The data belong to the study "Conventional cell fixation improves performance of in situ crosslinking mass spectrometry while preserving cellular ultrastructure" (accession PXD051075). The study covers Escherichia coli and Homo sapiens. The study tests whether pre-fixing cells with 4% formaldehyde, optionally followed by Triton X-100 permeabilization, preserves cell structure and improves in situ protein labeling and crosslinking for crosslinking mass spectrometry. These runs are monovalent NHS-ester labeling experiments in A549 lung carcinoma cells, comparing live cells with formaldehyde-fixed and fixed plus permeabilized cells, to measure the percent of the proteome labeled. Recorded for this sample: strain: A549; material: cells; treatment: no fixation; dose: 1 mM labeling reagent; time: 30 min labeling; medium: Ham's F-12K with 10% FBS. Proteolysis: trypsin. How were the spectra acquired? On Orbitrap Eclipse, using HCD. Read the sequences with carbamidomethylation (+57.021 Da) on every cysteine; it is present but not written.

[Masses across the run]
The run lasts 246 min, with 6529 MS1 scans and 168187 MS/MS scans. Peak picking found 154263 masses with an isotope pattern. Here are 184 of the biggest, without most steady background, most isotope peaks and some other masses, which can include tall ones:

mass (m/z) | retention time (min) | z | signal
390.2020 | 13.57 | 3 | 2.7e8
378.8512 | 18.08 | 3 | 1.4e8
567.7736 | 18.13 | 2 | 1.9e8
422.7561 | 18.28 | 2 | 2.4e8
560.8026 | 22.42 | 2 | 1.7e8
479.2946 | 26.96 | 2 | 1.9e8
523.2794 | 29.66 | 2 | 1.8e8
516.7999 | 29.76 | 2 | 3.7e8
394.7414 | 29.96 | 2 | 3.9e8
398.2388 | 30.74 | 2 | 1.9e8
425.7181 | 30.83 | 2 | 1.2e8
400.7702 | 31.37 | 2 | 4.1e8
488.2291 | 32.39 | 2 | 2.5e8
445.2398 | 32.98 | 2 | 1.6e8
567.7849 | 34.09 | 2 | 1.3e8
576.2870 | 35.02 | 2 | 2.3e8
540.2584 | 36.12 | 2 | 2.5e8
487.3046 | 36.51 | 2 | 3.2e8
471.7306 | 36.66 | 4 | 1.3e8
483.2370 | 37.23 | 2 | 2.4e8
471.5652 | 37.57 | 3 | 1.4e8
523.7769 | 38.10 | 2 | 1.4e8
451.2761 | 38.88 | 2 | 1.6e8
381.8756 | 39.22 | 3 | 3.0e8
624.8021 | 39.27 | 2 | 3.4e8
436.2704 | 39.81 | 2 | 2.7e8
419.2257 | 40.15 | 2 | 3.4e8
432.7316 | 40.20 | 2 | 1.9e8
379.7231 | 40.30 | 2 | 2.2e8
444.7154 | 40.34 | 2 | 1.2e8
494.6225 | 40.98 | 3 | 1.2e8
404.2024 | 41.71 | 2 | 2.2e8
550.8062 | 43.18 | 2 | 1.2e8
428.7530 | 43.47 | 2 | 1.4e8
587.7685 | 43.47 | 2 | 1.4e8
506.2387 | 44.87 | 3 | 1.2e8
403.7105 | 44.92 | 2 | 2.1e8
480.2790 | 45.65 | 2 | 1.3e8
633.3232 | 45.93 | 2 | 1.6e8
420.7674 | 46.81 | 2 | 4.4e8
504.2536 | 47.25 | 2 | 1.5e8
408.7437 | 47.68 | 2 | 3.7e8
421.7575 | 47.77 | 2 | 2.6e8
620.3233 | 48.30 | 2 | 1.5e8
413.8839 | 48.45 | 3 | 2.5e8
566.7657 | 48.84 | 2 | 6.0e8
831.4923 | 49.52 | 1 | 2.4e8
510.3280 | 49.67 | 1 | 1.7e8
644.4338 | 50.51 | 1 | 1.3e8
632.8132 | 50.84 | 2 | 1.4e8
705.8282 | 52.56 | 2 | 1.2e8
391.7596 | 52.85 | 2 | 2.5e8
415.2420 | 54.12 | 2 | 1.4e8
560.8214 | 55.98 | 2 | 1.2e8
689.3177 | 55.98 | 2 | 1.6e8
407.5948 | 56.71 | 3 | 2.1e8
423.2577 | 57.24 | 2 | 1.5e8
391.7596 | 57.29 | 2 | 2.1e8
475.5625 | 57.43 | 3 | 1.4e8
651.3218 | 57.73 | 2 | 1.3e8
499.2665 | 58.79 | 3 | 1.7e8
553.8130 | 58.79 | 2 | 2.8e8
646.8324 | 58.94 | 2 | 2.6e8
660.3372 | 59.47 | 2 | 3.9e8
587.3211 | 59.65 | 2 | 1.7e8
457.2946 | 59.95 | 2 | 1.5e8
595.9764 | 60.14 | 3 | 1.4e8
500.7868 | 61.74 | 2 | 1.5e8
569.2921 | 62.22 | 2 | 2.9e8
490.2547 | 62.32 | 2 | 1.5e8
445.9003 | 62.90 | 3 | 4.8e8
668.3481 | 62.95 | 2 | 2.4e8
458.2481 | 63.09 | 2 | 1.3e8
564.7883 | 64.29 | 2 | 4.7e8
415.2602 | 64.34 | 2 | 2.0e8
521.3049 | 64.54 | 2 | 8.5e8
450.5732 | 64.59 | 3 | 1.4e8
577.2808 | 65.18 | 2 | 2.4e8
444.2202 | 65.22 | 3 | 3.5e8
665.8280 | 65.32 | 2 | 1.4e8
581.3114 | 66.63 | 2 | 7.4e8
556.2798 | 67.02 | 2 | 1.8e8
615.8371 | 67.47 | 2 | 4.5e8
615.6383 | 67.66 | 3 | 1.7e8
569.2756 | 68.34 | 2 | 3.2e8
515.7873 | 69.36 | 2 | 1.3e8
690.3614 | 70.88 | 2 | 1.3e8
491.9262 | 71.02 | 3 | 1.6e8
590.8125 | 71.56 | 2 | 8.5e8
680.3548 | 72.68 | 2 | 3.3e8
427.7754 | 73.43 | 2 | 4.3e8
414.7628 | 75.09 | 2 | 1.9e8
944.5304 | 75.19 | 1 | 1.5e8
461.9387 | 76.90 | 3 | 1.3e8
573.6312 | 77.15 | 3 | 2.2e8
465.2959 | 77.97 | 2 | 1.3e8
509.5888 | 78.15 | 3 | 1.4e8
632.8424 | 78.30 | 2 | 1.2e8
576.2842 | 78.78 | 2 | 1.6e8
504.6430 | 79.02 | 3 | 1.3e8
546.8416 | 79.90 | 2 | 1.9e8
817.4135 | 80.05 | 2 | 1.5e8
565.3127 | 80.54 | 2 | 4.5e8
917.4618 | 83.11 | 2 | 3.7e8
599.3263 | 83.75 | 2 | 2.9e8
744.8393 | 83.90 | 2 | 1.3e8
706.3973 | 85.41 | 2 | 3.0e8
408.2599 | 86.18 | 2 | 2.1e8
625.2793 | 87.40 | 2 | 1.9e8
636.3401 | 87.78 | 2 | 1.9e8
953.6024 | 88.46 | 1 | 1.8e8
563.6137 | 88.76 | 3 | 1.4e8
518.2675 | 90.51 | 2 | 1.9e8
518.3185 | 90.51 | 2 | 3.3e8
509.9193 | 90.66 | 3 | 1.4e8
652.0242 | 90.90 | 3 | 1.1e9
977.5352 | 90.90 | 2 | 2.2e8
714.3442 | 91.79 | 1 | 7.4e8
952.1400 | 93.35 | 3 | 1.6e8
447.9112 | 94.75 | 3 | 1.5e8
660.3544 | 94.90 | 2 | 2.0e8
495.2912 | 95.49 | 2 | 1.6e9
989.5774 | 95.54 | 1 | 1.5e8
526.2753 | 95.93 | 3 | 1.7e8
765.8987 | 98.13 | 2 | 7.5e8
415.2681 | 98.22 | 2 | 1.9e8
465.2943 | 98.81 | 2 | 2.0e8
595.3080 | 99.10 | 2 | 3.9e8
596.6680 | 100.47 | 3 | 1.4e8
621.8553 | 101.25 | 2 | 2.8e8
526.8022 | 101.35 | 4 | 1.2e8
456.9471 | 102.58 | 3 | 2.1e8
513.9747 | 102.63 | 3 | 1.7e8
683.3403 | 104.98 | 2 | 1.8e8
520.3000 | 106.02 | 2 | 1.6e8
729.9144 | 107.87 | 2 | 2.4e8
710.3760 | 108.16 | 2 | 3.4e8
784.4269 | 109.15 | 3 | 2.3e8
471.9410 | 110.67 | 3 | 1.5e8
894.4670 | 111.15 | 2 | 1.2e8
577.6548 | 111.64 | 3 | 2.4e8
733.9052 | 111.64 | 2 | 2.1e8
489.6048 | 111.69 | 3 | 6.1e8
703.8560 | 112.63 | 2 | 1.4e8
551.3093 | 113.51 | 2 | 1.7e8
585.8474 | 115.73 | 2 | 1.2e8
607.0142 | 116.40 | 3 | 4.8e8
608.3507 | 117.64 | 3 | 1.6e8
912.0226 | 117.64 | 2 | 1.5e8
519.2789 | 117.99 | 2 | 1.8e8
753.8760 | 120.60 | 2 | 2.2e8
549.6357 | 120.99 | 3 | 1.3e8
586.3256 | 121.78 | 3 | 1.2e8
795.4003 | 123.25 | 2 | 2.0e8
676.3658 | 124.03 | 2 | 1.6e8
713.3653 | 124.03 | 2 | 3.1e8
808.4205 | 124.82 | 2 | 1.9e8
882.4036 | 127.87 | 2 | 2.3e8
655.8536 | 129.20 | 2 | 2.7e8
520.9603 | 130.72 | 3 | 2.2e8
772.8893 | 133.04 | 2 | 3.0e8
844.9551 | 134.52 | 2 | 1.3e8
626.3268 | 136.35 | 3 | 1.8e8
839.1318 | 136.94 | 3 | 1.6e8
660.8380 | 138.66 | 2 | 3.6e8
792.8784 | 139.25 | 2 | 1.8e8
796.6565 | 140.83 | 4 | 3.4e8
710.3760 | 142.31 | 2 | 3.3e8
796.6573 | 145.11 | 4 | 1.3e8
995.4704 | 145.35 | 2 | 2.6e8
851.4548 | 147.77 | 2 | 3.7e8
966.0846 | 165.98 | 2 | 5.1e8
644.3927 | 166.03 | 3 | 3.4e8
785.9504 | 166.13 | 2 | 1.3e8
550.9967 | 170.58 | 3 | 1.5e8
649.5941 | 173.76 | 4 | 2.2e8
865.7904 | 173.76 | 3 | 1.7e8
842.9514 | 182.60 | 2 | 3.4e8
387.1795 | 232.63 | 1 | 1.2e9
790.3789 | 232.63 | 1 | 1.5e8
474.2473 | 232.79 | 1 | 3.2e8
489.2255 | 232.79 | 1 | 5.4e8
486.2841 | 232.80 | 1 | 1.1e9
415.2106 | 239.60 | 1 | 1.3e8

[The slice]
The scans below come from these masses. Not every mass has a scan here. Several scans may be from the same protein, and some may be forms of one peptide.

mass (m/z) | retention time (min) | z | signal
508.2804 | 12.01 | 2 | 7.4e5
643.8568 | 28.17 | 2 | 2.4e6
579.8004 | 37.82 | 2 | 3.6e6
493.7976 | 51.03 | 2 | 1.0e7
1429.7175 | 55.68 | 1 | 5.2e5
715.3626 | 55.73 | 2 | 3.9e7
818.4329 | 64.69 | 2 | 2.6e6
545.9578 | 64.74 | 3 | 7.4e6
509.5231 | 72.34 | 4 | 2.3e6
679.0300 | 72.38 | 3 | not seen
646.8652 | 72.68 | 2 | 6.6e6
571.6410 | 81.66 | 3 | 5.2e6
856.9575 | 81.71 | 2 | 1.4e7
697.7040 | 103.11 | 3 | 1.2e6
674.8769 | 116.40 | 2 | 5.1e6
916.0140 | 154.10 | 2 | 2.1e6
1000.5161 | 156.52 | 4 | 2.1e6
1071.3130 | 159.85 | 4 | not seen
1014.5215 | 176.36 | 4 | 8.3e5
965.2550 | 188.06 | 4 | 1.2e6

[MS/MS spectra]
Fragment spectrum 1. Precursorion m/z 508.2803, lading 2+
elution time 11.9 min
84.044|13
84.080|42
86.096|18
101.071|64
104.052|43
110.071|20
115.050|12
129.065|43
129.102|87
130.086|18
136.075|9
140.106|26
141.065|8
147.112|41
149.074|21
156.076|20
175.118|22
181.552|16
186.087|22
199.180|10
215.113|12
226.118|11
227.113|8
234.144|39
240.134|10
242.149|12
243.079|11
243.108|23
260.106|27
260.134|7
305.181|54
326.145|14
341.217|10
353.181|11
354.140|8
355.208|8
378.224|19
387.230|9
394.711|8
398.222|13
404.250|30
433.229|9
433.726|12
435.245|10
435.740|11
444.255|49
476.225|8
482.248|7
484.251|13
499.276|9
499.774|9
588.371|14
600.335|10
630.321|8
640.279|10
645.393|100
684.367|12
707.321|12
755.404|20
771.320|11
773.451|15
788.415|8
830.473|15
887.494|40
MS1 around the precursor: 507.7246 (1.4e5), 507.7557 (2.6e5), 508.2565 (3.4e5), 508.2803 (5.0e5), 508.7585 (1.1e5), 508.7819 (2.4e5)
Fragment matches: 147.112 [y1], 234.144 [y2], 305.181 [y3], 404.250 [y4], 588.371 [y5], 645.393 [y6], 773.451 [y7], 387.230 [y7 2+], 830.473 [y8], 887.494 [y9], 444.255 [y9 2+], 129.065 [b2], 186.087 [b3], 243.108 [b4], 129.102 [y1-H2O], 130.086 [y1-NH3], 378.224 [y7-H2O 2+], 435.245 [y9-H2O 2+], 435.740 [y9-NH3 2+], 354.140 [b5-NH3], 101.071 [a2], 215.113 [a4], 499.276 [precursor-H2O 2+], 115.050 [internal GG], 242.149 [internal GK[Propionyl]], 341.217 [internal GK[Propionyl]V], 84.044 [Q-NH3 immonium], 84.080 [K-NH3 immonium], 499.774 [precursor-H2O 2+ iso1]
Ranking:
1. GAGGQGK[Propionyl]VASK, probable

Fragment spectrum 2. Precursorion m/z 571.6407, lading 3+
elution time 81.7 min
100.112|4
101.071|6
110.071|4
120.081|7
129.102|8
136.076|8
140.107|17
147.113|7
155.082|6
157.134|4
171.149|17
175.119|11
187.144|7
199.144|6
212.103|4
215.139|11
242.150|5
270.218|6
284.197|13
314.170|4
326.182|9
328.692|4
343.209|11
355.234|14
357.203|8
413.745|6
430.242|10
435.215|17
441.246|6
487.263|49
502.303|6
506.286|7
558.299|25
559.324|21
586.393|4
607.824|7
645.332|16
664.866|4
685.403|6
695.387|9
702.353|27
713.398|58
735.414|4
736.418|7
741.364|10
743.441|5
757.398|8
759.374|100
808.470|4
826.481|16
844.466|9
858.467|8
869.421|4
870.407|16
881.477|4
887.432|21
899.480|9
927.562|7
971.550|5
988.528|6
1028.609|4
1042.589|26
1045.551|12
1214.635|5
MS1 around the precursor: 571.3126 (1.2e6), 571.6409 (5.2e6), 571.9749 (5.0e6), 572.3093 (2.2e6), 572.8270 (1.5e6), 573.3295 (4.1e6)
Fragment matches: 175.119 [y1], 343.209 [y3], 430.242 [y4], 487.263 [y5], 558.299 [y6], 645.332 [y7], 702.353 [y8], 759.374 [y9], 887.432 [y10], 284.197 [b2], 355.234 [b3], 502.303 [b4], 559.324 [b5], 328.692 [b6 2+], 713.398 [b7], 357.203 [b7 2+], 826.481 [b8], 413.745 [b8 2+], 506.286 [b10 2+], 326.182 [y3-NH3], 741.364 [y9-H2O], 869.421 [y10-H2O], 870.407 [y10-NH3], 435.215 [y10-H2O 2+], 695.387 [b7-H2O], 808.470 [b8-H2O], 685.403 [a7], 155.082 [internal GP], 212.103 [internal GPG], 242.150 [internal LQ], 101.071 [Q immonium], 120.081 [F immonium]
Ranking:
1. VK[Propionyl]AFGPGLQGGSAGSPAR, possible

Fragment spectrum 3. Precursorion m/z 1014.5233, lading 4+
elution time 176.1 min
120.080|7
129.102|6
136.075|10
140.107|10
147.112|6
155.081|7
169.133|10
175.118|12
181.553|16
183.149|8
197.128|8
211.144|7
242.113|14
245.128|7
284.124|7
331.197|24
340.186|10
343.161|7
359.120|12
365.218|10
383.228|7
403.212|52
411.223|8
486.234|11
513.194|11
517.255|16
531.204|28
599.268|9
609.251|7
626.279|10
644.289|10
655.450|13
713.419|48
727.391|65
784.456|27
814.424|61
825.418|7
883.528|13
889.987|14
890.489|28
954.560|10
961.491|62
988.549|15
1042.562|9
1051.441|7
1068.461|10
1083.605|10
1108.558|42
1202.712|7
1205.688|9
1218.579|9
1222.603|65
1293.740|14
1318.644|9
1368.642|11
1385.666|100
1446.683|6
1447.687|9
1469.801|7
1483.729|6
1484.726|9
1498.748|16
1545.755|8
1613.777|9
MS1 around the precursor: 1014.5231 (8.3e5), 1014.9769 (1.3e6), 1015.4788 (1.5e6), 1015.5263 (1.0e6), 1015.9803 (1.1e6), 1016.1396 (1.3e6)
Fragment matches: 147.112 [y1], 331.197 [y3], 713.419 [y6], 784.456 [y7], 883.528 [y8], 954.560 [y9], 1083.605 [y10], 1293.740 [y12], 889.987 [y17 2+], 1218.579 [b10], 1446.683 [b12], 1545.755 [b13], 129.102 [y1-H2O], 120.080 [F immonium], 136.075 [Y immonium], 890.489 [y17 2+ iso1], 1447.687 [b12 iso1]
Ranking:
1. FLPREEGPYEVEVTYDGVPVPGSPFPLEAVAPTK[Propionyl]PSK, possible

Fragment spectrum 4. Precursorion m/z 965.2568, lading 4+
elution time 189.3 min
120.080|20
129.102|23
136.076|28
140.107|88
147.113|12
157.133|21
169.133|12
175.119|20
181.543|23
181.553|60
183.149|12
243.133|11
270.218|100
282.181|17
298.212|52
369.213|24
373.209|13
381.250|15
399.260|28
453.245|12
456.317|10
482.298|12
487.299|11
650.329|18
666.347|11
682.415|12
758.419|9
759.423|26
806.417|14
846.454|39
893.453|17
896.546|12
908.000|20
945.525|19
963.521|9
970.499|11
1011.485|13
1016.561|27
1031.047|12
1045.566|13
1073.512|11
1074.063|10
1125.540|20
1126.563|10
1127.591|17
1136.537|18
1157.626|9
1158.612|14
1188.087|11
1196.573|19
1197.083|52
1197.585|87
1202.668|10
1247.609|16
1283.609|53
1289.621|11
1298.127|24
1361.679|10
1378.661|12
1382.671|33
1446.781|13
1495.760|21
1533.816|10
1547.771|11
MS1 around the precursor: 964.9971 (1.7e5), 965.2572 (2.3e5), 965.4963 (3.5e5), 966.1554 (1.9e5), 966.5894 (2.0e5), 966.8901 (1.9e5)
Fragment matches: 147.113 [y1], 759.423 [y7], 846.454 [y8], 945.525 [y9], 1016.561 [y10], 1202.668 [y12], 1446.781 [y14], 1533.816 [y15], 908.000 [y17 2+], 1127.591 [y22 2+], 806.417 [y23 3+], 970.499 [b9], 129.102 [y1-H2O], 369.213 [internal PK[Propionyl]S], 453.245 [internal PVQQ], 482.298 [internal IPK[Propionyl]S], 120.080 [F immonium], 136.076 [Y immonium]
Ranking:
1. YTPVQQGPVGVNVTYGGDPIPK[Propionyl]SPFSVAVSPSLDLSK isolated at M+1, possible

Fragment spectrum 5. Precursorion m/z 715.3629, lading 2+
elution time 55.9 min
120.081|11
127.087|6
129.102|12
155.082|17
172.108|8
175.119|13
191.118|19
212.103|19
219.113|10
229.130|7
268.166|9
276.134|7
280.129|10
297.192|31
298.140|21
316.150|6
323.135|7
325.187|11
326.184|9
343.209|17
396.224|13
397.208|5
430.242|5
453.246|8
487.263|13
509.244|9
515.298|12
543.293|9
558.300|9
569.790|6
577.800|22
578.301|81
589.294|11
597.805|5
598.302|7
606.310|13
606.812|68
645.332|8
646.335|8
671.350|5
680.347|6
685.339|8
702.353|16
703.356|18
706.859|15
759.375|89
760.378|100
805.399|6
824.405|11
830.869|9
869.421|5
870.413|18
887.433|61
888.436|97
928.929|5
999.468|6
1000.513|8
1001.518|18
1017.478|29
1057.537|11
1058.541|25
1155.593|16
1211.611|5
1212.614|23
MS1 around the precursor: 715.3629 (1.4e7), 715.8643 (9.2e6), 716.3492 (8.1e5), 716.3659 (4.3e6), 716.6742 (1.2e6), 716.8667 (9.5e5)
Fragment matches: 175.119 [y1], 343.209 [y3], 430.242 [y4], 487.263 [y5], 558.300 [y6], 645.332 [y7], 702.353 [y8], 759.375 [y9], 887.433 [y10], 1000.513 [y11], 1057.537 [y12], 577.800 [y13 2+], 1211.611 [y14], 606.310 [y14 2+], 219.113 [b2], 276.134 [b3], 543.293 [b6], 671.350 [b7], 229.130 [y2-NH3], 326.184 [y3-NH3], 869.421 [y10-H2O], 870.413 [y10-NH3], 191.118 [a2], 515.298 [a6], 212.103 [internal GPG], 268.166 [internal PGL], 325.187 [internal GPGL], 396.224 [internal PGLQ], 453.246 [internal PGLQG], 120.081 [F immonium]
Ranking:
1. AFGPGLQGGSAGSPAR, confident

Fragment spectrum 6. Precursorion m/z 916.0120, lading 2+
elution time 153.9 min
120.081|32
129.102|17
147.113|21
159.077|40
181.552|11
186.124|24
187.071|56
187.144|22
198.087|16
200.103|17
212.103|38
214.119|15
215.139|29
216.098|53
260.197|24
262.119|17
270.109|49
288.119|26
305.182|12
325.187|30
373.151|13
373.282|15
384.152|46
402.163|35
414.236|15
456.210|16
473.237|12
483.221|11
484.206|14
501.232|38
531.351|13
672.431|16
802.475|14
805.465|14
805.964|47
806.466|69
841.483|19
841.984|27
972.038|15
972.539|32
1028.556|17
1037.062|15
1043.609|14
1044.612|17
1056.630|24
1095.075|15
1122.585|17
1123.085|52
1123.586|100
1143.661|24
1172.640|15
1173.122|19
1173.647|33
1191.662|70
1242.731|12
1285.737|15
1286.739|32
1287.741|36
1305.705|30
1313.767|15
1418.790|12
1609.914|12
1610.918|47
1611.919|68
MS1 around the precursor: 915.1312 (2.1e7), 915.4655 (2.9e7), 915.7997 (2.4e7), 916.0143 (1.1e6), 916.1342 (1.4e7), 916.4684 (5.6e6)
Fragment matches: 147.113 [y1], 260.197 [y2], 531.351 [y4], 1056.630 [y9], 1143.661 [y10], 1242.731 [y11], 1313.767 [y12], 129.102 [y1-H2O], 120.081 [F immonium]
Ranking:
1. SPFSVAVSPSLDLSK[Propionyl]IK, unlikely

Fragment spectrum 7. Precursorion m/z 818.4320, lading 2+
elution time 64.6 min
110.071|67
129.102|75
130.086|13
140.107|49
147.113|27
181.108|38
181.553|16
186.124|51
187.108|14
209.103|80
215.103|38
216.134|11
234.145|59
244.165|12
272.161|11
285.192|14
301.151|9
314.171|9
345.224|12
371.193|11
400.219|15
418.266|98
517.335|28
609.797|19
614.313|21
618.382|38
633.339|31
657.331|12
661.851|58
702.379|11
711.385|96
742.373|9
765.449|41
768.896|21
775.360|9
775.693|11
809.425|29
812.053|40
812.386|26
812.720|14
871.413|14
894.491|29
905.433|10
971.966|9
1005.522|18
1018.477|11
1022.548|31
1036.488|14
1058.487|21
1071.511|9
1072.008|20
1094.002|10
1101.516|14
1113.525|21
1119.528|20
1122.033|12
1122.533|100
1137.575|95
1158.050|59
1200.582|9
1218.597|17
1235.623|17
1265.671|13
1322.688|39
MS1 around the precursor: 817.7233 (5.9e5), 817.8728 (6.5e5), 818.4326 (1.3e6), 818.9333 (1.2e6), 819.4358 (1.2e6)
Fragment matches: 147.113 [y1], 234.145 [y2], 418.266 [y3], 517.335 [y4], 618.382 [y5], 765.449 [y6], 894.491 [y7], 1022.548 [y8], 1137.575 [y9], 1265.671 [y10], 633.339 [y10 2+], 1322.688 [y11], 661.851 [y11 2+], 711.385 [y12 2+], 768.896 [y13 2+], 215.103 [b2], 314.171 [b3], 371.193 [b4], 614.313 [b6], 742.373 [b7], 871.413 [b8], 1018.477 [b9], 1119.528 [b10], 1218.597 [b11], 609.797 [b11 2+], 129.102 [y1-H2O], 130.086 [y1-NH3], 216.134 [y2-H2O], 1005.522 [y8-NH3], 702.379 [y12-H2O 2+], 1101.516 [b10-H2O], 1200.582 [b11-H2O], 187.108 [a2], 809.425 [precursor-H2O 2+], 186.124 [internal GK], 244.165 [internal K[Propionyl]S-CO], 272.161 [internal K[Propionyl]S], 285.192 [internal VGK], 301.151 [internal GKD], 400.219 [internal DVGK]
Ranking:
1. VDVGKDQEFTVK[Propionyl]SK, probable

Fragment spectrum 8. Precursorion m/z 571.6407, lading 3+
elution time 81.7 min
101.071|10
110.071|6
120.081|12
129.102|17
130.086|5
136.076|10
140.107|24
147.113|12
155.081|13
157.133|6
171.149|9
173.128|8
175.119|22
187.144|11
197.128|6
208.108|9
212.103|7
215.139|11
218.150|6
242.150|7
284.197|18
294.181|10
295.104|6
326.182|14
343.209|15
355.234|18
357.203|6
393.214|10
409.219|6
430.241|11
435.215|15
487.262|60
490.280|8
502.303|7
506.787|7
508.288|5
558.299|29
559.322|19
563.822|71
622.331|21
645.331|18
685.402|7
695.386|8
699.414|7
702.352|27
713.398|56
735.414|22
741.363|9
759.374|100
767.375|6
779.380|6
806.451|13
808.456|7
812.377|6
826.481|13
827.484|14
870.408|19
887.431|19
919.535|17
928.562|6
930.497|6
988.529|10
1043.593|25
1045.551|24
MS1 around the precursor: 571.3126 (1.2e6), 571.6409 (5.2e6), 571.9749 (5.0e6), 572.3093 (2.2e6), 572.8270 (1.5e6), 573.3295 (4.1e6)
Compared with scan 5, this peptide measures about 283.19 Da heavier. Shared peaks include scan 5's y3, y4, y5, y6, y7, y8, y9 and y10. Moved by the same mass: that scan's b2 to 502.303 (b4 here), b3 to 559.322 (b5 here), b6 to 826.481 (b8 here).
Fragment matches: 175.119 [y1], 343.209 [y3], 430.241 [y4], 487.262 [y5], 558.299 [y6], 645.331 [y7], 702.352 [y8], 759.374 [y9], 887.431 [y10], 284.197 [b2], 355.234 [b3], 502.303 [b4], 559.322 [b5], 713.398 [b7], 357.203 [b7 2+], 826.481 [b8], 326.182 [y3-NH3], 741.363 [y9-H2O], 870.408 [y10-NH3], 435.215 [y10-H2O 2+], 695.386 [b7-H2O], 685.402 [a7], 155.081 [internal GP], 212.103 [internal GPG], 242.150 [internal LQ], 101.071 [Q immonium], 120.081 [F immonium]
Ranking:
1. VK[Propionyl]AFGPGLQGGSAGSPAR, likely

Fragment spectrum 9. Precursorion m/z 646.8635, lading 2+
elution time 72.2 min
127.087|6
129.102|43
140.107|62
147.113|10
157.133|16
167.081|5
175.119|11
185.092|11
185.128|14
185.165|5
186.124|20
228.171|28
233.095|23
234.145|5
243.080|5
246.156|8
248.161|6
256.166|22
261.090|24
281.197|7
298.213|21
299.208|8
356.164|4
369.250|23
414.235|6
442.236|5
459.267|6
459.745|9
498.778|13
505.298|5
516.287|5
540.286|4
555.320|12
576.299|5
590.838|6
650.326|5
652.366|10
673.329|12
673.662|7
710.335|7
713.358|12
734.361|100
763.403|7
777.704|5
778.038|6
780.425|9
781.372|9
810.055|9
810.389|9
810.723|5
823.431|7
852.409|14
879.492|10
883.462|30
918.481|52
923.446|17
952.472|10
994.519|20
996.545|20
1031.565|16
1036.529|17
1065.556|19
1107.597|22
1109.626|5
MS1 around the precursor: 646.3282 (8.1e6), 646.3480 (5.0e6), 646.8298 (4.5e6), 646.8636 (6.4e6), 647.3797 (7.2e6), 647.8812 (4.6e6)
Fragment matches: 147.113 [y1], 248.161 [y2], 505.298 [y5], 652.366 [y6], 780.425 [y7], 879.492 [y8], 994.519 [y9], 1107.597 [y10], 186.124 [b2], 299.208 [b3], 414.235 [b4], 129.102 [y1-H2O], 763.403 [y7-NH3], 281.197 [b3-H2O]
Ranking:
1. GKLDVQFSGLTK, confident
Probable co-eluting peptide: LAILGIHNEVSK/2 at m/z 647.38, with 185.128 [b2], 234.145 [y2], 298.213 [b3], 576.299 [y5], 713.358 [y6], 883.462 [y8], 996.545 [y9], 1109.626 [y10]

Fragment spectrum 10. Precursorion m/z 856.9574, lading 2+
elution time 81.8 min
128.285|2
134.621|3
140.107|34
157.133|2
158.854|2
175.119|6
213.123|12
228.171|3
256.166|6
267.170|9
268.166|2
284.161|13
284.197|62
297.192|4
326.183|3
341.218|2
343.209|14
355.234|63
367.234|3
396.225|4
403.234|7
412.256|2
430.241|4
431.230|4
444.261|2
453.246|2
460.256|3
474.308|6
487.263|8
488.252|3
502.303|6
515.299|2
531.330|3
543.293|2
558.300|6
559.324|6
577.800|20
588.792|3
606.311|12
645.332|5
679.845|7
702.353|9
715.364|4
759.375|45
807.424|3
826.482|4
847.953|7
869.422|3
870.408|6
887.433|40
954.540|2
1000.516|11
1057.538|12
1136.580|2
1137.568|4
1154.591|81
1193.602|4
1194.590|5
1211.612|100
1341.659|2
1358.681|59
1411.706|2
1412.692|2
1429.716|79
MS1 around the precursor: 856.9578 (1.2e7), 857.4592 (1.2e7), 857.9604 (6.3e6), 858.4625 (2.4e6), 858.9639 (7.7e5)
Relative to scan 5, this peptide measures about 283.19 Da heavier. Recurring here: scan 5's y8, y9, y10, y11, y12, y13 2+, y14 and y14 2+. Moved by the same mass: that scan's b2 to 502.303 (b4 here), b3 to 559.324 (b5 here), b6 to 826.482 (b8 here), b7 to 954.540 (b9 here).
Fragment matches: 175.119 [y1], 343.209 [y3], 430.241 [y4], 487.263 [y5], 558.300 [y6], 645.332 [y7], 702.353 [y8], 759.375 [y9], 887.433 [y10], 1000.516 [y11], 1057.538 [y12], 1154.591 [y13], 577.800 [y13 2+], 1211.612 [y14], 606.311 [y14 2+], 1358.681 [y15], 679.845 [y15 2+], 1429.716 [y16], 715.364 [y16 2+], 807.424 [y17 2+], 284.197 [b2], 355.234 [b3], 502.303 [b4], 559.324 [b5], 826.482 [b8], 954.540 [b9], 326.183 [y3-NH3], 869.422 [y10-H2O], 870.408 [y10-NH3], 1136.580 [y13-H2O], 1137.568 [y13-NH3], 1193.602 [y14-H2O], 1194.590 [y14-NH3], 1341.659 [y15-NH3], 1411.706 [y16-H2O], 1412.692 [y16-NH3], 267.170 [b2-NH3], 474.308 [a4], 531.330 [a5], 847.953 [precursor-H2O 2+], 228.171 [internal K[Propionyl]A-CO], 256.166 [internal K[Propionyl]A], 268.166 [internal PGL], 396.225 [internal PGLQ], 403.234 [internal K[Propionyl]AF], 453.246 [internal PGLQG], 460.256 [internal K[Propionyl]AFG]
Ranking:
1. VK[Propionyl]AFGPGLQGGSAGSPAR, probable

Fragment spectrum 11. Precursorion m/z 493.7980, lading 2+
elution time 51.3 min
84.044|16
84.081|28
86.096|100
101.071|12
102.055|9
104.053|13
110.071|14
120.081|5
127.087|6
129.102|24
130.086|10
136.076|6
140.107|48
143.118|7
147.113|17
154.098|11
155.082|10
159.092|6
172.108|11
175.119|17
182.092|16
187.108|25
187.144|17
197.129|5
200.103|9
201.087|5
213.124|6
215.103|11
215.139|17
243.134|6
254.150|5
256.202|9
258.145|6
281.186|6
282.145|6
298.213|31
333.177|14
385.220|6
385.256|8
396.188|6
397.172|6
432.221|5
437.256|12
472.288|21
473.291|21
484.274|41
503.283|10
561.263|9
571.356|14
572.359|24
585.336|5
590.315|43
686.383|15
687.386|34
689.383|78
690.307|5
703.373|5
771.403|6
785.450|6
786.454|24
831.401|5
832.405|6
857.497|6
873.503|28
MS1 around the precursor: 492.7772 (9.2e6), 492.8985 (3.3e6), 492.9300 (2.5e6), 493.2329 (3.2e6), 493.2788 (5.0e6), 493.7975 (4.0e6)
Fragment matches: 147.113 [y1], 333.177 [y3], 503.283 [y5], 590.315 [y6], 689.383 [y7], 873.503 [y8], 437.256 [y8 2+], 298.213 [b2], 129.102 [y1-H2O], 130.086 [y1-NH3], 258.145 [y2-H2O], 281.186 [b2-NH3], 84.044 [E-H2O immonium], 84.081 [K-NH3 immonium], 86.096 [L/I immonium], 102.055 [E immonium]
Ranking:
1. IK[Propionyl]VSGLGEK, probable

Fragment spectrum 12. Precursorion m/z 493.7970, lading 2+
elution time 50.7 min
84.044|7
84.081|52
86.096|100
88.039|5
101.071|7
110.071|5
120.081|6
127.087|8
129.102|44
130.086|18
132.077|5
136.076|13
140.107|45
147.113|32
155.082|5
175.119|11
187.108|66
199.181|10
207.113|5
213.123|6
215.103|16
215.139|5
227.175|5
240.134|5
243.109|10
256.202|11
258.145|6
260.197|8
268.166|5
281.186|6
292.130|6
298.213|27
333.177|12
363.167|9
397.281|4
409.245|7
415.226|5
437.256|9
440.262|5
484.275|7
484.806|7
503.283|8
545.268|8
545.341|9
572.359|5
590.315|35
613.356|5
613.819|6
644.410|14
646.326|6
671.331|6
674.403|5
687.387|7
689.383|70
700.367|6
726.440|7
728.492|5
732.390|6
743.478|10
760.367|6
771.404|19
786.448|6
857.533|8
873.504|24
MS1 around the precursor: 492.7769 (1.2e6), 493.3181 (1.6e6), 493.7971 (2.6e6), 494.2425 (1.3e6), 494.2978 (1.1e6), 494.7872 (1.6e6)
The same precursor as scan 11. Recurring here: that scan's b2, y1, y3, y5, y6, y7, y8 and y8 2+.
Fragment matches: 147.113 [y1], 333.177 [y3], 503.283 [y5], 590.315 [y6], 689.383 [y7], 873.504 [y8], 437.256 [y8 2+], 298.213 [b2], 397.281 [b3], 129.102 [y1-H2O], 130.086 [y1-NH3], 258.145 [y2-H2O], 281.186 [b2-NH3], 84.044 [E-H2O immonium], 84.081 [K-NH3 immonium], 86.096 [L/I immonium]
Ranking:
1. IK[Propionyl]VSGLGEK, probable

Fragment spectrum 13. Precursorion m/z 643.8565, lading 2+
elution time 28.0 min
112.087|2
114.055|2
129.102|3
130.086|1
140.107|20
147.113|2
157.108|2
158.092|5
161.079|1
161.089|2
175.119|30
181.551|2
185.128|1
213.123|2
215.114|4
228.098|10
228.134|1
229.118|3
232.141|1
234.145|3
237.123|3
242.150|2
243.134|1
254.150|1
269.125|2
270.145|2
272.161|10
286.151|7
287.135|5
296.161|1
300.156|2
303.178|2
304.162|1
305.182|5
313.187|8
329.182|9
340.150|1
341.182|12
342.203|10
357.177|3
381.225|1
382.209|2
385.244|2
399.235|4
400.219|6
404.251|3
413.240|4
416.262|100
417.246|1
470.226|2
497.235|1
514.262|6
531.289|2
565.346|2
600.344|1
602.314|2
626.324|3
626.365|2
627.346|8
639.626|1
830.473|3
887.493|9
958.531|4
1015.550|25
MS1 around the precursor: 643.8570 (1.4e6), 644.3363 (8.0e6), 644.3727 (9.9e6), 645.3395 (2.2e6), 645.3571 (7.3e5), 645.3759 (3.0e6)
Against scan 1, the neutral mass is about 271.15 Da heavier. The peaks in common include that scan's y1, y2, y3, y4, y8 and y9. Moved by the same mass: scan 1's b2 to 400.219 (b4 here), b4 to 514.262 (b6 here).
Fragment matches: 147.113 [y1], 234.145 [y2], 305.182 [y3], 404.251 [y4], 830.473 [y8], 887.493 [y9], 958.531 [y10], 1015.550 [y11], 600.344 [y12 2+], 272.161 [b2], 329.182 [b3], 400.219 [b4], 514.262 [b6], 129.102 [y1-H2O], 130.086 [y1-NH3], 254.150 [b2-H2O], 382.209 [b4-H2O], 497.235 [b6-NH3], 313.187 [internal K[Propionyl]GA]
Ranking:
1. SK[Propionyl]GAGGQGK[Propionyl]VASK, probable

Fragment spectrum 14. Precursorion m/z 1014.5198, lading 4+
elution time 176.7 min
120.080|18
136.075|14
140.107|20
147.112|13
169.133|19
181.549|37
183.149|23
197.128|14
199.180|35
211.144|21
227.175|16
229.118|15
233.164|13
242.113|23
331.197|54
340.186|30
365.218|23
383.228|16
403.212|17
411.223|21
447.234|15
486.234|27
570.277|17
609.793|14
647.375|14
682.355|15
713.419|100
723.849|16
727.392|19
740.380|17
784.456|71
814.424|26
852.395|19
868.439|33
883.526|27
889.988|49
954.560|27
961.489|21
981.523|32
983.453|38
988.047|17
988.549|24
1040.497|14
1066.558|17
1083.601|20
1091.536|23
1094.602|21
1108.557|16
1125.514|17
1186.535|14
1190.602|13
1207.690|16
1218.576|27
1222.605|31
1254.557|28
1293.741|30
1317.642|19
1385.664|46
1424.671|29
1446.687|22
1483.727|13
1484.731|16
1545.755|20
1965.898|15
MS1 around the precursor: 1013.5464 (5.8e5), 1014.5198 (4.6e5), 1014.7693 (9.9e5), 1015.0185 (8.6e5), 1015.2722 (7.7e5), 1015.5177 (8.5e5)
Fragment matches: 147.112 [y1], 331.197 [y3], 713.419 [y6], 784.456 [y7], 883.526 [y8], 954.560 [y9], 1083.601 [y10], 1293.741 [y12], 647.375 [y12 2+], 889.988 [y17 2+], 988.047 [y19 2+], 1218.576 [b10], 609.793 [b10 2+], 1317.642 [b11], 1446.687 [b12], 723.849 [b12 2+], 1545.755 [b13], 233.164 [a2], 242.113 [internal PGS], 340.186 [internal PLE], 365.218 [internal PTK[Propionyl]-H2O], 383.228 [internal PTK[Propionyl]], 411.223 [internal PLEA], 486.234 [internal PGSPF], 120.080 [F immonium], 136.075 [Y immonium], 988.549 [y19 2+ iso1]
Ranking:
1. FLPREEGPYEVEVTYDGVPVPGSPFPLEAVAPTK[Propionyl]PSK, possible

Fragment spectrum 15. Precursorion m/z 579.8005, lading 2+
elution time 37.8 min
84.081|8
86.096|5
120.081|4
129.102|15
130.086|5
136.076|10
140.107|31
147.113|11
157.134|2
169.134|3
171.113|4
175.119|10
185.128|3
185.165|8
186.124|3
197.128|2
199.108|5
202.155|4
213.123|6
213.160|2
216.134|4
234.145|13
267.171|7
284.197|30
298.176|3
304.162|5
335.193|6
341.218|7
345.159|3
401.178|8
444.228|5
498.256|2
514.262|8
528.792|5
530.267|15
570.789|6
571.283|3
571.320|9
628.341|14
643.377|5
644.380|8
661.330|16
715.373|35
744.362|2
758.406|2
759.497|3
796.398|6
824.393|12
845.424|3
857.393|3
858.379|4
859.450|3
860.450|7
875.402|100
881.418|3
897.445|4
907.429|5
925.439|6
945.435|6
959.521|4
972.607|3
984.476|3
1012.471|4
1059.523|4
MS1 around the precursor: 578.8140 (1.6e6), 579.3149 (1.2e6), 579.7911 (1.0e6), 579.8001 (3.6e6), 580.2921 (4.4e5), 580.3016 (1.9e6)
Fragment matches: 175.119 [y1], 304.162 [y2], 571.320 [y5], 628.341 [y6], 715.373 [y7], 875.402 [y8], 1059.523 [y9], 530.267 [y9 2+], 284.197 [b2], 444.228 [b3], 984.476 [b9], 857.393 [y8-H2O], 858.379 [y8-NH3], 267.171 [b2-NH3], 570.789 [precursor-H2O 2+], 571.283 [precursor-NH3 2+], 171.113 [internal GL], 345.159 [internal K[Propionyl]C], 86.096 [L/I immonium]
Ranking:
1. VK[Propionyl]CSGPGLER, probable

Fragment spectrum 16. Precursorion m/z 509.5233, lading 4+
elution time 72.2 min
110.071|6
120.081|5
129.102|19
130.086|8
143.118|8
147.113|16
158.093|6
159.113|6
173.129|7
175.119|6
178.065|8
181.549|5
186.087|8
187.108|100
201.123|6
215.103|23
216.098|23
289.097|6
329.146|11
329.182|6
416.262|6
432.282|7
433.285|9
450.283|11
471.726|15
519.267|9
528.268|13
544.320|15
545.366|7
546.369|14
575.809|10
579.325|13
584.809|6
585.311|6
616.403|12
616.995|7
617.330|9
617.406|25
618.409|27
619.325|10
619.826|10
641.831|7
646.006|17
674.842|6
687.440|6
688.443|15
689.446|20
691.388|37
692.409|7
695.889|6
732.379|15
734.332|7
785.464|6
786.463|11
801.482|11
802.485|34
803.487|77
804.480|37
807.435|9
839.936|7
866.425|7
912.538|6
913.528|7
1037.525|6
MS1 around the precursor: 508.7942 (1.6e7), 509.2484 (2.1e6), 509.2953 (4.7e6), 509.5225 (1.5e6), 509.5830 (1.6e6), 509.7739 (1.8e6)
Fragment matches: 147.113 [y1], 866.425 [y7], 575.809 [y10 2+], 839.936 [y15 2+], 616.995 [y17 3+], 646.006 [y18 3+], 187.108 [b2], 129.102 [y1-H2O], 130.086 [y1-NH3], 159.113 [a2], 120.081 [F immonium], 617.330 [y17 3+ iso1]
Ranking:
1. VSGLGEKVDVGKDQEFTVK, probable
Probable co-eluting peptide: CQSLTEDLEFRK/3 at m/z 509.25, with 289.097 [b2], 450.283 [y3], 579.325 [y4], 692.409 [y5], 807.435 [y6], 1037.525 [y8]

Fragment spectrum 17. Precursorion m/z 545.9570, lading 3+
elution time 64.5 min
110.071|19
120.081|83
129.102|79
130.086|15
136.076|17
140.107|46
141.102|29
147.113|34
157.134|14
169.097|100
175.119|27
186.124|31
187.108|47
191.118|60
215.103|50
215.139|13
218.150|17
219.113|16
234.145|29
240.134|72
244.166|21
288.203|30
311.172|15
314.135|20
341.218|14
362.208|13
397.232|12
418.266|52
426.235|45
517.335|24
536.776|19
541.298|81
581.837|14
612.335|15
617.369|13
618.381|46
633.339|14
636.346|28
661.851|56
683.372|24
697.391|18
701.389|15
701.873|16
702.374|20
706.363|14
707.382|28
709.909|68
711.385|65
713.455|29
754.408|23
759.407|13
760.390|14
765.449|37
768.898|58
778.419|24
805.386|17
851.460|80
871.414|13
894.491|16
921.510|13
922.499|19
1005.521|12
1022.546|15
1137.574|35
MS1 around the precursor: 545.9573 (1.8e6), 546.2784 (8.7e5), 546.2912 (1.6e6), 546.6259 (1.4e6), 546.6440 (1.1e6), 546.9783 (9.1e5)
The same neutral mass as scan 7, at another charge and at about the same time. The peaks in common include that scan's y6, y7, y8, y9, y10 2+, y11 2+, y12 2+ and y13 2+.
Fragment matches: 147.113 [y1], 234.145 [y2], 418.266 [y3], 517.335 [y4], 618.381 [y5], 765.449 [y6], 894.491 [y7], 1022.546 [y8], 1137.574 [y9], 633.339 [y10 2+], 661.851 [y11 2+], 711.385 [y12 2+], 768.898 [y13 2+], 215.103 [b2], 871.414 [b8], 129.102 [y1-H2O], 130.086 [y1-NH3], 1005.521 [y8-NH3], 702.374 [y12-H2O 2+], 760.390 [y13-NH3 2+], 187.108 [a2], 120.081 [F immonium]
Ranking:
1. VDVGKDQEFTVK[Propionyl]SK, probable

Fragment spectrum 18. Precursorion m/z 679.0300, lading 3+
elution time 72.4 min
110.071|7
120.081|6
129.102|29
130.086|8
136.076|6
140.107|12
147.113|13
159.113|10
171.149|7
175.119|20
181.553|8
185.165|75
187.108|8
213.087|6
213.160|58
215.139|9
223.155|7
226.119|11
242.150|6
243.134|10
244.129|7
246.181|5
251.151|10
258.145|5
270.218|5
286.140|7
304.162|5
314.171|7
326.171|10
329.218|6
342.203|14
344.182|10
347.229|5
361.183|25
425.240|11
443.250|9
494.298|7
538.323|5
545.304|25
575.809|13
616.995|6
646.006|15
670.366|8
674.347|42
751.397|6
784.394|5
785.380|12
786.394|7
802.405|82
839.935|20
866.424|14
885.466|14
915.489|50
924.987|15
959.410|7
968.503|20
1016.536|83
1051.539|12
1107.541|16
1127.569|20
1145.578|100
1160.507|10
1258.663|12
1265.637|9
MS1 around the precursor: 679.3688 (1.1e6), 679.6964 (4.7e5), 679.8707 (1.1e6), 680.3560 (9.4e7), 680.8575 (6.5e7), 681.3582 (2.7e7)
Same neutral mass as scan 16, in a different charge state and at about the same time. The peaks in common include that scan's b2, y1, y7, y10 2+, y15 2+, y17 3+ and y18 3+.
Fragment matches: 147.113 [y1], 246.181 [y2], 347.229 [y3], 494.298 [y4], 751.397 [y6], 866.424 [y7], 1051.539 [y9], 575.809 [y10 2+], 1265.637 [y11], 839.935 [y15 2+], 924.987 [y17 2+], 616.995 [y17 3+], 968.503 [y18 2+], 646.006 [y18 3+], 187.108 [b2], 244.129 [b3], 885.466 [b9], 129.102 [y1-H2O], 130.086 [y1-NH3], 329.218 [y3-H2O], 674.347 [y12-NH3 2+], 226.119 [b3-H2O], 159.113 [a2], 258.145 [internal SGL], 314.171 [internal VDV], 120.081 [F immonium]
Ranking:
1. VSGLGEKVDVGKDQEFTVK, confident

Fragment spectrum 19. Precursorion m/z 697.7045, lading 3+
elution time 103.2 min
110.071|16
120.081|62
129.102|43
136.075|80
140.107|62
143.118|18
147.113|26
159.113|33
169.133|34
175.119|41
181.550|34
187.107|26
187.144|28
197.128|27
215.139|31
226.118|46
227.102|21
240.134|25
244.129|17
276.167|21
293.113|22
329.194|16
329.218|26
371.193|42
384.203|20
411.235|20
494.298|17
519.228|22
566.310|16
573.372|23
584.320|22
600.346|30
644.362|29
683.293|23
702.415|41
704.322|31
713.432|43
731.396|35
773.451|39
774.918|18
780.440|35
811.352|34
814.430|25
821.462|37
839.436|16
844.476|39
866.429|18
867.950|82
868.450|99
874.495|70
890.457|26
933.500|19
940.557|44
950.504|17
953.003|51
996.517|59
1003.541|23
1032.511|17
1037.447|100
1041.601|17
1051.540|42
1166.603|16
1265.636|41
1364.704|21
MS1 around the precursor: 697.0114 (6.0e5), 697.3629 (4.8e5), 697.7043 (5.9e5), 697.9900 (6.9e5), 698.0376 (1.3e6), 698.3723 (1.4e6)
Relative to scan 18, the neutral mass is about 56.02 Da heavier. Recurring here: that scan's b2, b3, y1, y4, y7, y9 and y11. Shifted by that mass, divided by the ion's charge: scan 18's y15 2+ to 867.950, y17 2+ to 953.003, y18 2+ to 996.517.
Fragment matches: 147.113 [y1], 494.298 [y4], 866.429 [y7], 1051.540 [y9], 1265.636 [y11], 1364.704 [y12], 774.918 [y13 2+], 839.436 [y14 2+], 867.950 [y15 2+], 953.003 [y17 2+], 996.517 [y18 2+], 187.107 [b2], 244.129 [b3], 129.102 [y1-H2O], 329.218 [y3-H2O], 226.118 [b3-H2O], 159.113 [a2], 371.193 [internal GEK[Propionyl]], 120.081 [F immonium], 868.450 [y15 2+ iso1]
Ranking:
1. VSGLGEK[Propionyl]VDVGKDQEFTVK, probable

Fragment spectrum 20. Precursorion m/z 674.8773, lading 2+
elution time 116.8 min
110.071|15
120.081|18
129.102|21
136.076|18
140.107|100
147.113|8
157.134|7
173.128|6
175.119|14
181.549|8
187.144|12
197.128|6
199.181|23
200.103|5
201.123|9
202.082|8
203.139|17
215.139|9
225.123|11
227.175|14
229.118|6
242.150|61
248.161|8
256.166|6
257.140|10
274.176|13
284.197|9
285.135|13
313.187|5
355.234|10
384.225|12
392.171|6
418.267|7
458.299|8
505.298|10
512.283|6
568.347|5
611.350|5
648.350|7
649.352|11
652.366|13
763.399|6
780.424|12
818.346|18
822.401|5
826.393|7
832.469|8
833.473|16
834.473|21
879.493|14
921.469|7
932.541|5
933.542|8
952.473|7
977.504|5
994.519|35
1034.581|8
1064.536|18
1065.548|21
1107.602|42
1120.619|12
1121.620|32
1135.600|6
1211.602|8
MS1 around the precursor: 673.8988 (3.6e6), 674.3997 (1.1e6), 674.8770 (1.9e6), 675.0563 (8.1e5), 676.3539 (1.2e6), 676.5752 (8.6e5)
Against scan 9, the neutral mass is about 56.03 Da heavier. Recurring here: scan 9's y1, y2, y5, y6, y7, y8, y9 and y10. Moved by the same mass: scan 9's b2 to 242.150, b3 to 355.234.
Fragment matches: 147.113 [y1], 248.161 [y2], 418.267 [y4], 505.298 [y5], 652.366 [y6], 780.424 [y7], 879.493 [y8], 994.519 [y9], 1107.602 [y10], 242.150 [b2], 355.234 [b3], 129.102 [y1-H2O], 763.399 [y7-NH3], 225.123 [b2-NH3], 120.081 [F immonium]
Ranking:
1. GK[Propionyl]LDVQFSGLTK, probable

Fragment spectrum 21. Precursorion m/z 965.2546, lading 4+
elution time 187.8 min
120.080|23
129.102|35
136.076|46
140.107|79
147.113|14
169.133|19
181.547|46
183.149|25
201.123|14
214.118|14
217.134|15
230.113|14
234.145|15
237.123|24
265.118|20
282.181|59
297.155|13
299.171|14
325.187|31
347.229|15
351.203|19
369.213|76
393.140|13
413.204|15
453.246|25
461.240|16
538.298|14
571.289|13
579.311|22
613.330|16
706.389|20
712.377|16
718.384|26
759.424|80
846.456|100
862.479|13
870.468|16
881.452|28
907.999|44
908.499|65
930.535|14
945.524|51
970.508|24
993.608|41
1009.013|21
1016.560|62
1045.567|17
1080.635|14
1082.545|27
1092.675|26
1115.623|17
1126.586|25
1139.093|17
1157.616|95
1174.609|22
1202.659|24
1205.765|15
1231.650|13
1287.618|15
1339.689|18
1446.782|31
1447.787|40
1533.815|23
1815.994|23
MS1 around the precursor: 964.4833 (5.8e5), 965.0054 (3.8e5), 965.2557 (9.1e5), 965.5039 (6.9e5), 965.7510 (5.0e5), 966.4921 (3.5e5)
Fragment matches: 147.113 [y1], 234.145 [y2], 347.229 [y3], 759.424 [y7], 846.456 [y8], 945.524 [y9], 1016.560 [y10], 1115.623 [y11], 1202.659 [y12], 1446.782 [y14], 1533.815 [y15], 907.999 [y17 2+], 265.118 [b2], 461.240 [b4], 1126.586 [b11], 1339.689 [b13], 129.102 [y1-H2O], 571.289 [b5-H2O], 237.123 [a2], 325.187 [internal PVQ], 351.203 [internal PK[Propionyl]S-H2O], 369.213 [internal PK[Propionyl]S], 393.140 [internal YGGD], 413.204 [internal PSLD], 453.246 [internal PVQQ], 613.330 [internal PK[Propionyl]SPF], 120.080 [F immonium], 136.076 [Y immonium], 908.499 [y17 2+ iso1], 1447.787 [y14 iso1]
Ranking:
1. YTPVQQGPVGVNVTYGGDPIPK[Propionyl]SPFSVAVSPSLDLSK isolated at M+1, possible

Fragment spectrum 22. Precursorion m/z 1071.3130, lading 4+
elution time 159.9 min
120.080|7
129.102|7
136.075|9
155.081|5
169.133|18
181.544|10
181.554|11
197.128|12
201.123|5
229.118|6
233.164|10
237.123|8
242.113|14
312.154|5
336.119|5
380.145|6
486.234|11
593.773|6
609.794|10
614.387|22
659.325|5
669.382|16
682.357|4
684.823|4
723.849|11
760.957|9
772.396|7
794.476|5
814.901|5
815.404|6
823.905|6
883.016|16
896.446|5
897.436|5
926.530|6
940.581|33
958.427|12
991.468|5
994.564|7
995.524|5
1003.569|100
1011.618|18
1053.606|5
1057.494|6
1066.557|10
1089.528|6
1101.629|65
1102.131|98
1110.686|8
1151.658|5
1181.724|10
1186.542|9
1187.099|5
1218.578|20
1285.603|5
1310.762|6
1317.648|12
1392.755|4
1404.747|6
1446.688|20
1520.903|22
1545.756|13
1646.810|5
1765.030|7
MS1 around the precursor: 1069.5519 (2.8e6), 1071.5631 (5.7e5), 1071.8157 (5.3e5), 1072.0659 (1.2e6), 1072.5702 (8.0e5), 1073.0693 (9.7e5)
Fragment matches: 614.387 [y5], 940.581 [y8], 1011.618 [y9], 1110.686 [y10], 1181.724 [y11], 1310.762 [y12], 1520.903 [y14], 760.957 [y14 2+], 1765.030 [y16], 883.016 [y16 2+], 926.530 [y17 2+], 1003.569 [y19 2+], 669.382 [y19 3+], 1101.629 [y21 2+], 772.396 [b6], 1089.528 [b9], 1218.578 [b10], 609.794 [b10 2+], 1317.648 [b11], 659.325 [b11 2+], 1446.688 [b12], 723.849 [b12 2+], 1545.756 [b13], 1646.810 [b14], 823.905 [b14 2+], 991.468 [b17 2+], 129.102 [y1-H2O], 994.564 [y19-H2O 2+], 814.901 [b14-H2O 2+], 233.164 [a2], 155.081 [internal GP], 169.133 [internal VP-CO], 197.128 [internal VP], 201.123 [internal VT], 229.118 [internal EV], 242.113 [internal PGS], 336.119 [internal YDG], 380.145 [internal TYD], 486.234 [internal PGSPF], 120.080 [F immonium], 136.075 [Y immonium], 815.404 [b14-H2O 2+ iso1], 1102.131 [y21 2+ iso1]
Ranking:
1. FLPREEGPYEVEVTYDGVPVPGSPFPLEAVAPTKPSK[Propionyl]VK, probable

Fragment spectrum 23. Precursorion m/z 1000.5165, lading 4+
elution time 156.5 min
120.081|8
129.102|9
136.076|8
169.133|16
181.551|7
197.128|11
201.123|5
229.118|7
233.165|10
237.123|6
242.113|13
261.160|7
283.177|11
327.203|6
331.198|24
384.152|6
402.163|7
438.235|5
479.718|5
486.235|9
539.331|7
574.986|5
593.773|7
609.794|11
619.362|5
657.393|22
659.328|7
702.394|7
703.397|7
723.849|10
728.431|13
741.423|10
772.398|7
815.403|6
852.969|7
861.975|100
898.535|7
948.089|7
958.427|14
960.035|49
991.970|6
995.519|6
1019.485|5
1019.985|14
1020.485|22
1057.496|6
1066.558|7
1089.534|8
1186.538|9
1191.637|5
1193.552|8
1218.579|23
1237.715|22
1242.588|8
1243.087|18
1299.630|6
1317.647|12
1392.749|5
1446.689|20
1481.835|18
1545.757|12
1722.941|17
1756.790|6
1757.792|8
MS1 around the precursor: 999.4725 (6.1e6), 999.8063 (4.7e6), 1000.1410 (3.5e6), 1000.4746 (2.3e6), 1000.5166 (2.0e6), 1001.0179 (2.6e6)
Relative to scan 22, this peptide measures about 283.19 Da lighter. Recurring here: scan 22's b9, b10, b10 2+, b11, b11 2+, b12, b12 2+ and b13. Moved by the same mass: that scan's y5 to 331.198 (y3 here), y8 to 657.393 (y6 here), y9 to 728.431 (y7 here), y11 to 898.535 (y9 here), y14 to 1237.715 (y12 here).
Fragment matches: 331.198 [y3], 657.393 [y6], 728.431 [y7], 898.535 [y9], 1237.715 [y12], 619.362 [y12 2+], 1481.835 [y14], 741.423 [y14 2+], 1722.941 [y17], 861.975 [y17 2+], 574.986 [y17 3+], 960.035 [y19 2+], 261.160 [b2], 772.398 [b6], 1089.534 [b9], 1218.579 [b10], 609.794 [b10 2+], 1317.647 [b11], 659.328 [b11 2+], 1446.689 [b12], 723.849 [b12 2+], 1545.757 [b13], 129.102 [y1-H2O], 852.969 [y17-H2O 2+], 1299.630 [b11-H2O], 233.165 [a2], 169.133 [internal VP-CO], 197.128 [internal VP], 201.123 [internal VT], 229.118 [internal EV], 242.113 [internal PGS], 327.203 [internal PTK], 438.235 [internal PVPGS], 486.235 [internal PGSPF], 120.081 [F immonium], 136.076 [Y immonium]
Ranking:
1. FLPREEGPYEVEVTYDGVPVPGSPFPLEAVAPTKPSK, probable

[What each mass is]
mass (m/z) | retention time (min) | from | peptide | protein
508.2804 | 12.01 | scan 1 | GAGGQGK[Propionyl]VASK | FLNA
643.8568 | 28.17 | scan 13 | SK[Propionyl]GAGGQGK[Propionyl]VASK | FLNA
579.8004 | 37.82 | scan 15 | VK[Propionyl]CSGPGLER | FLNA
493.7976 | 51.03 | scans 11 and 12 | IK[Propionyl]VSGLGEK | FLNA
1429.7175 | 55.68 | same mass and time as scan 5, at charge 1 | AFGPGLQGGSAGSPAR | FLNA
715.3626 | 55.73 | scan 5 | AFGPGLQGGSAGSPAR | FLNA
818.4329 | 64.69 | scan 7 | VDVGKDQEFTVK[Propionyl]SK | FLNA
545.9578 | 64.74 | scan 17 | VDVGKDQEFTVK[Propionyl]SK | FLNA
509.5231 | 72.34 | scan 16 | VSGLGEKVDVGKDQEFTVK | FLNA
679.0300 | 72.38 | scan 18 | VSGLGEKVDVGKDQEFTVK | FLNA
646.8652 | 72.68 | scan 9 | GKLDVQFSGLTK | FLNA
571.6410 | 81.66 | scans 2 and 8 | VK[Propionyl]AFGPGLQGGSAGSPAR (uncertain) | FLNA, if the peptide is right
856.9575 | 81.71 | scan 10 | VK[Propionyl]AFGPGLQGGSAGSPAR | FLNA
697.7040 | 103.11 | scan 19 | VSGLGEK[Propionyl]VDVGKDQEFTVK | FLNA
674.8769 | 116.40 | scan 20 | GK[Propionyl]LDVQFSGLTK | FLNA
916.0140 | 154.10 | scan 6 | SPFSVAVSPSLDLSK[Propionyl]IK (only a guess) | FLNA, if the peptide is right
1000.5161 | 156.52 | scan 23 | FLPREEGPYEVEVTYDGVPVPGSPFPLEAVAPTKPSK | FLNA
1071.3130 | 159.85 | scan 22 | FLPREEGPYEVEVTYDGVPVPGSPFPLEAVAPTKPSK[Propionyl]VK | FLNA
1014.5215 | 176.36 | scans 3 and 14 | FLPREEGPYEVEVTYDGVPVPGSPFPLEAVAPTK[Propionyl]PSK (only a guess) | FLNA, if the peptide is right
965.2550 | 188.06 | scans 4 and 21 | YTPVQQGPVGVNVTYGGDPIPK[Propionyl]SPFSVAVSPSLDLSK isolated at M+1 (only a guess) | FLNA, if the peptide is right

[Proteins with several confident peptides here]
- Scans 1, 5, 7, 9, 10, 11, 12, 13, 15, 16, 17, 18, 19, 20, 22 and 23: 11 peptides of Filamin-A (FLNA, P21333). These scans cover residues 905-916, 974-1007, 1033-1087 and 1163-1172 of its 2647 residues. Scans 2, 3, 4, 6, 8, 14 and 21 may belong here too.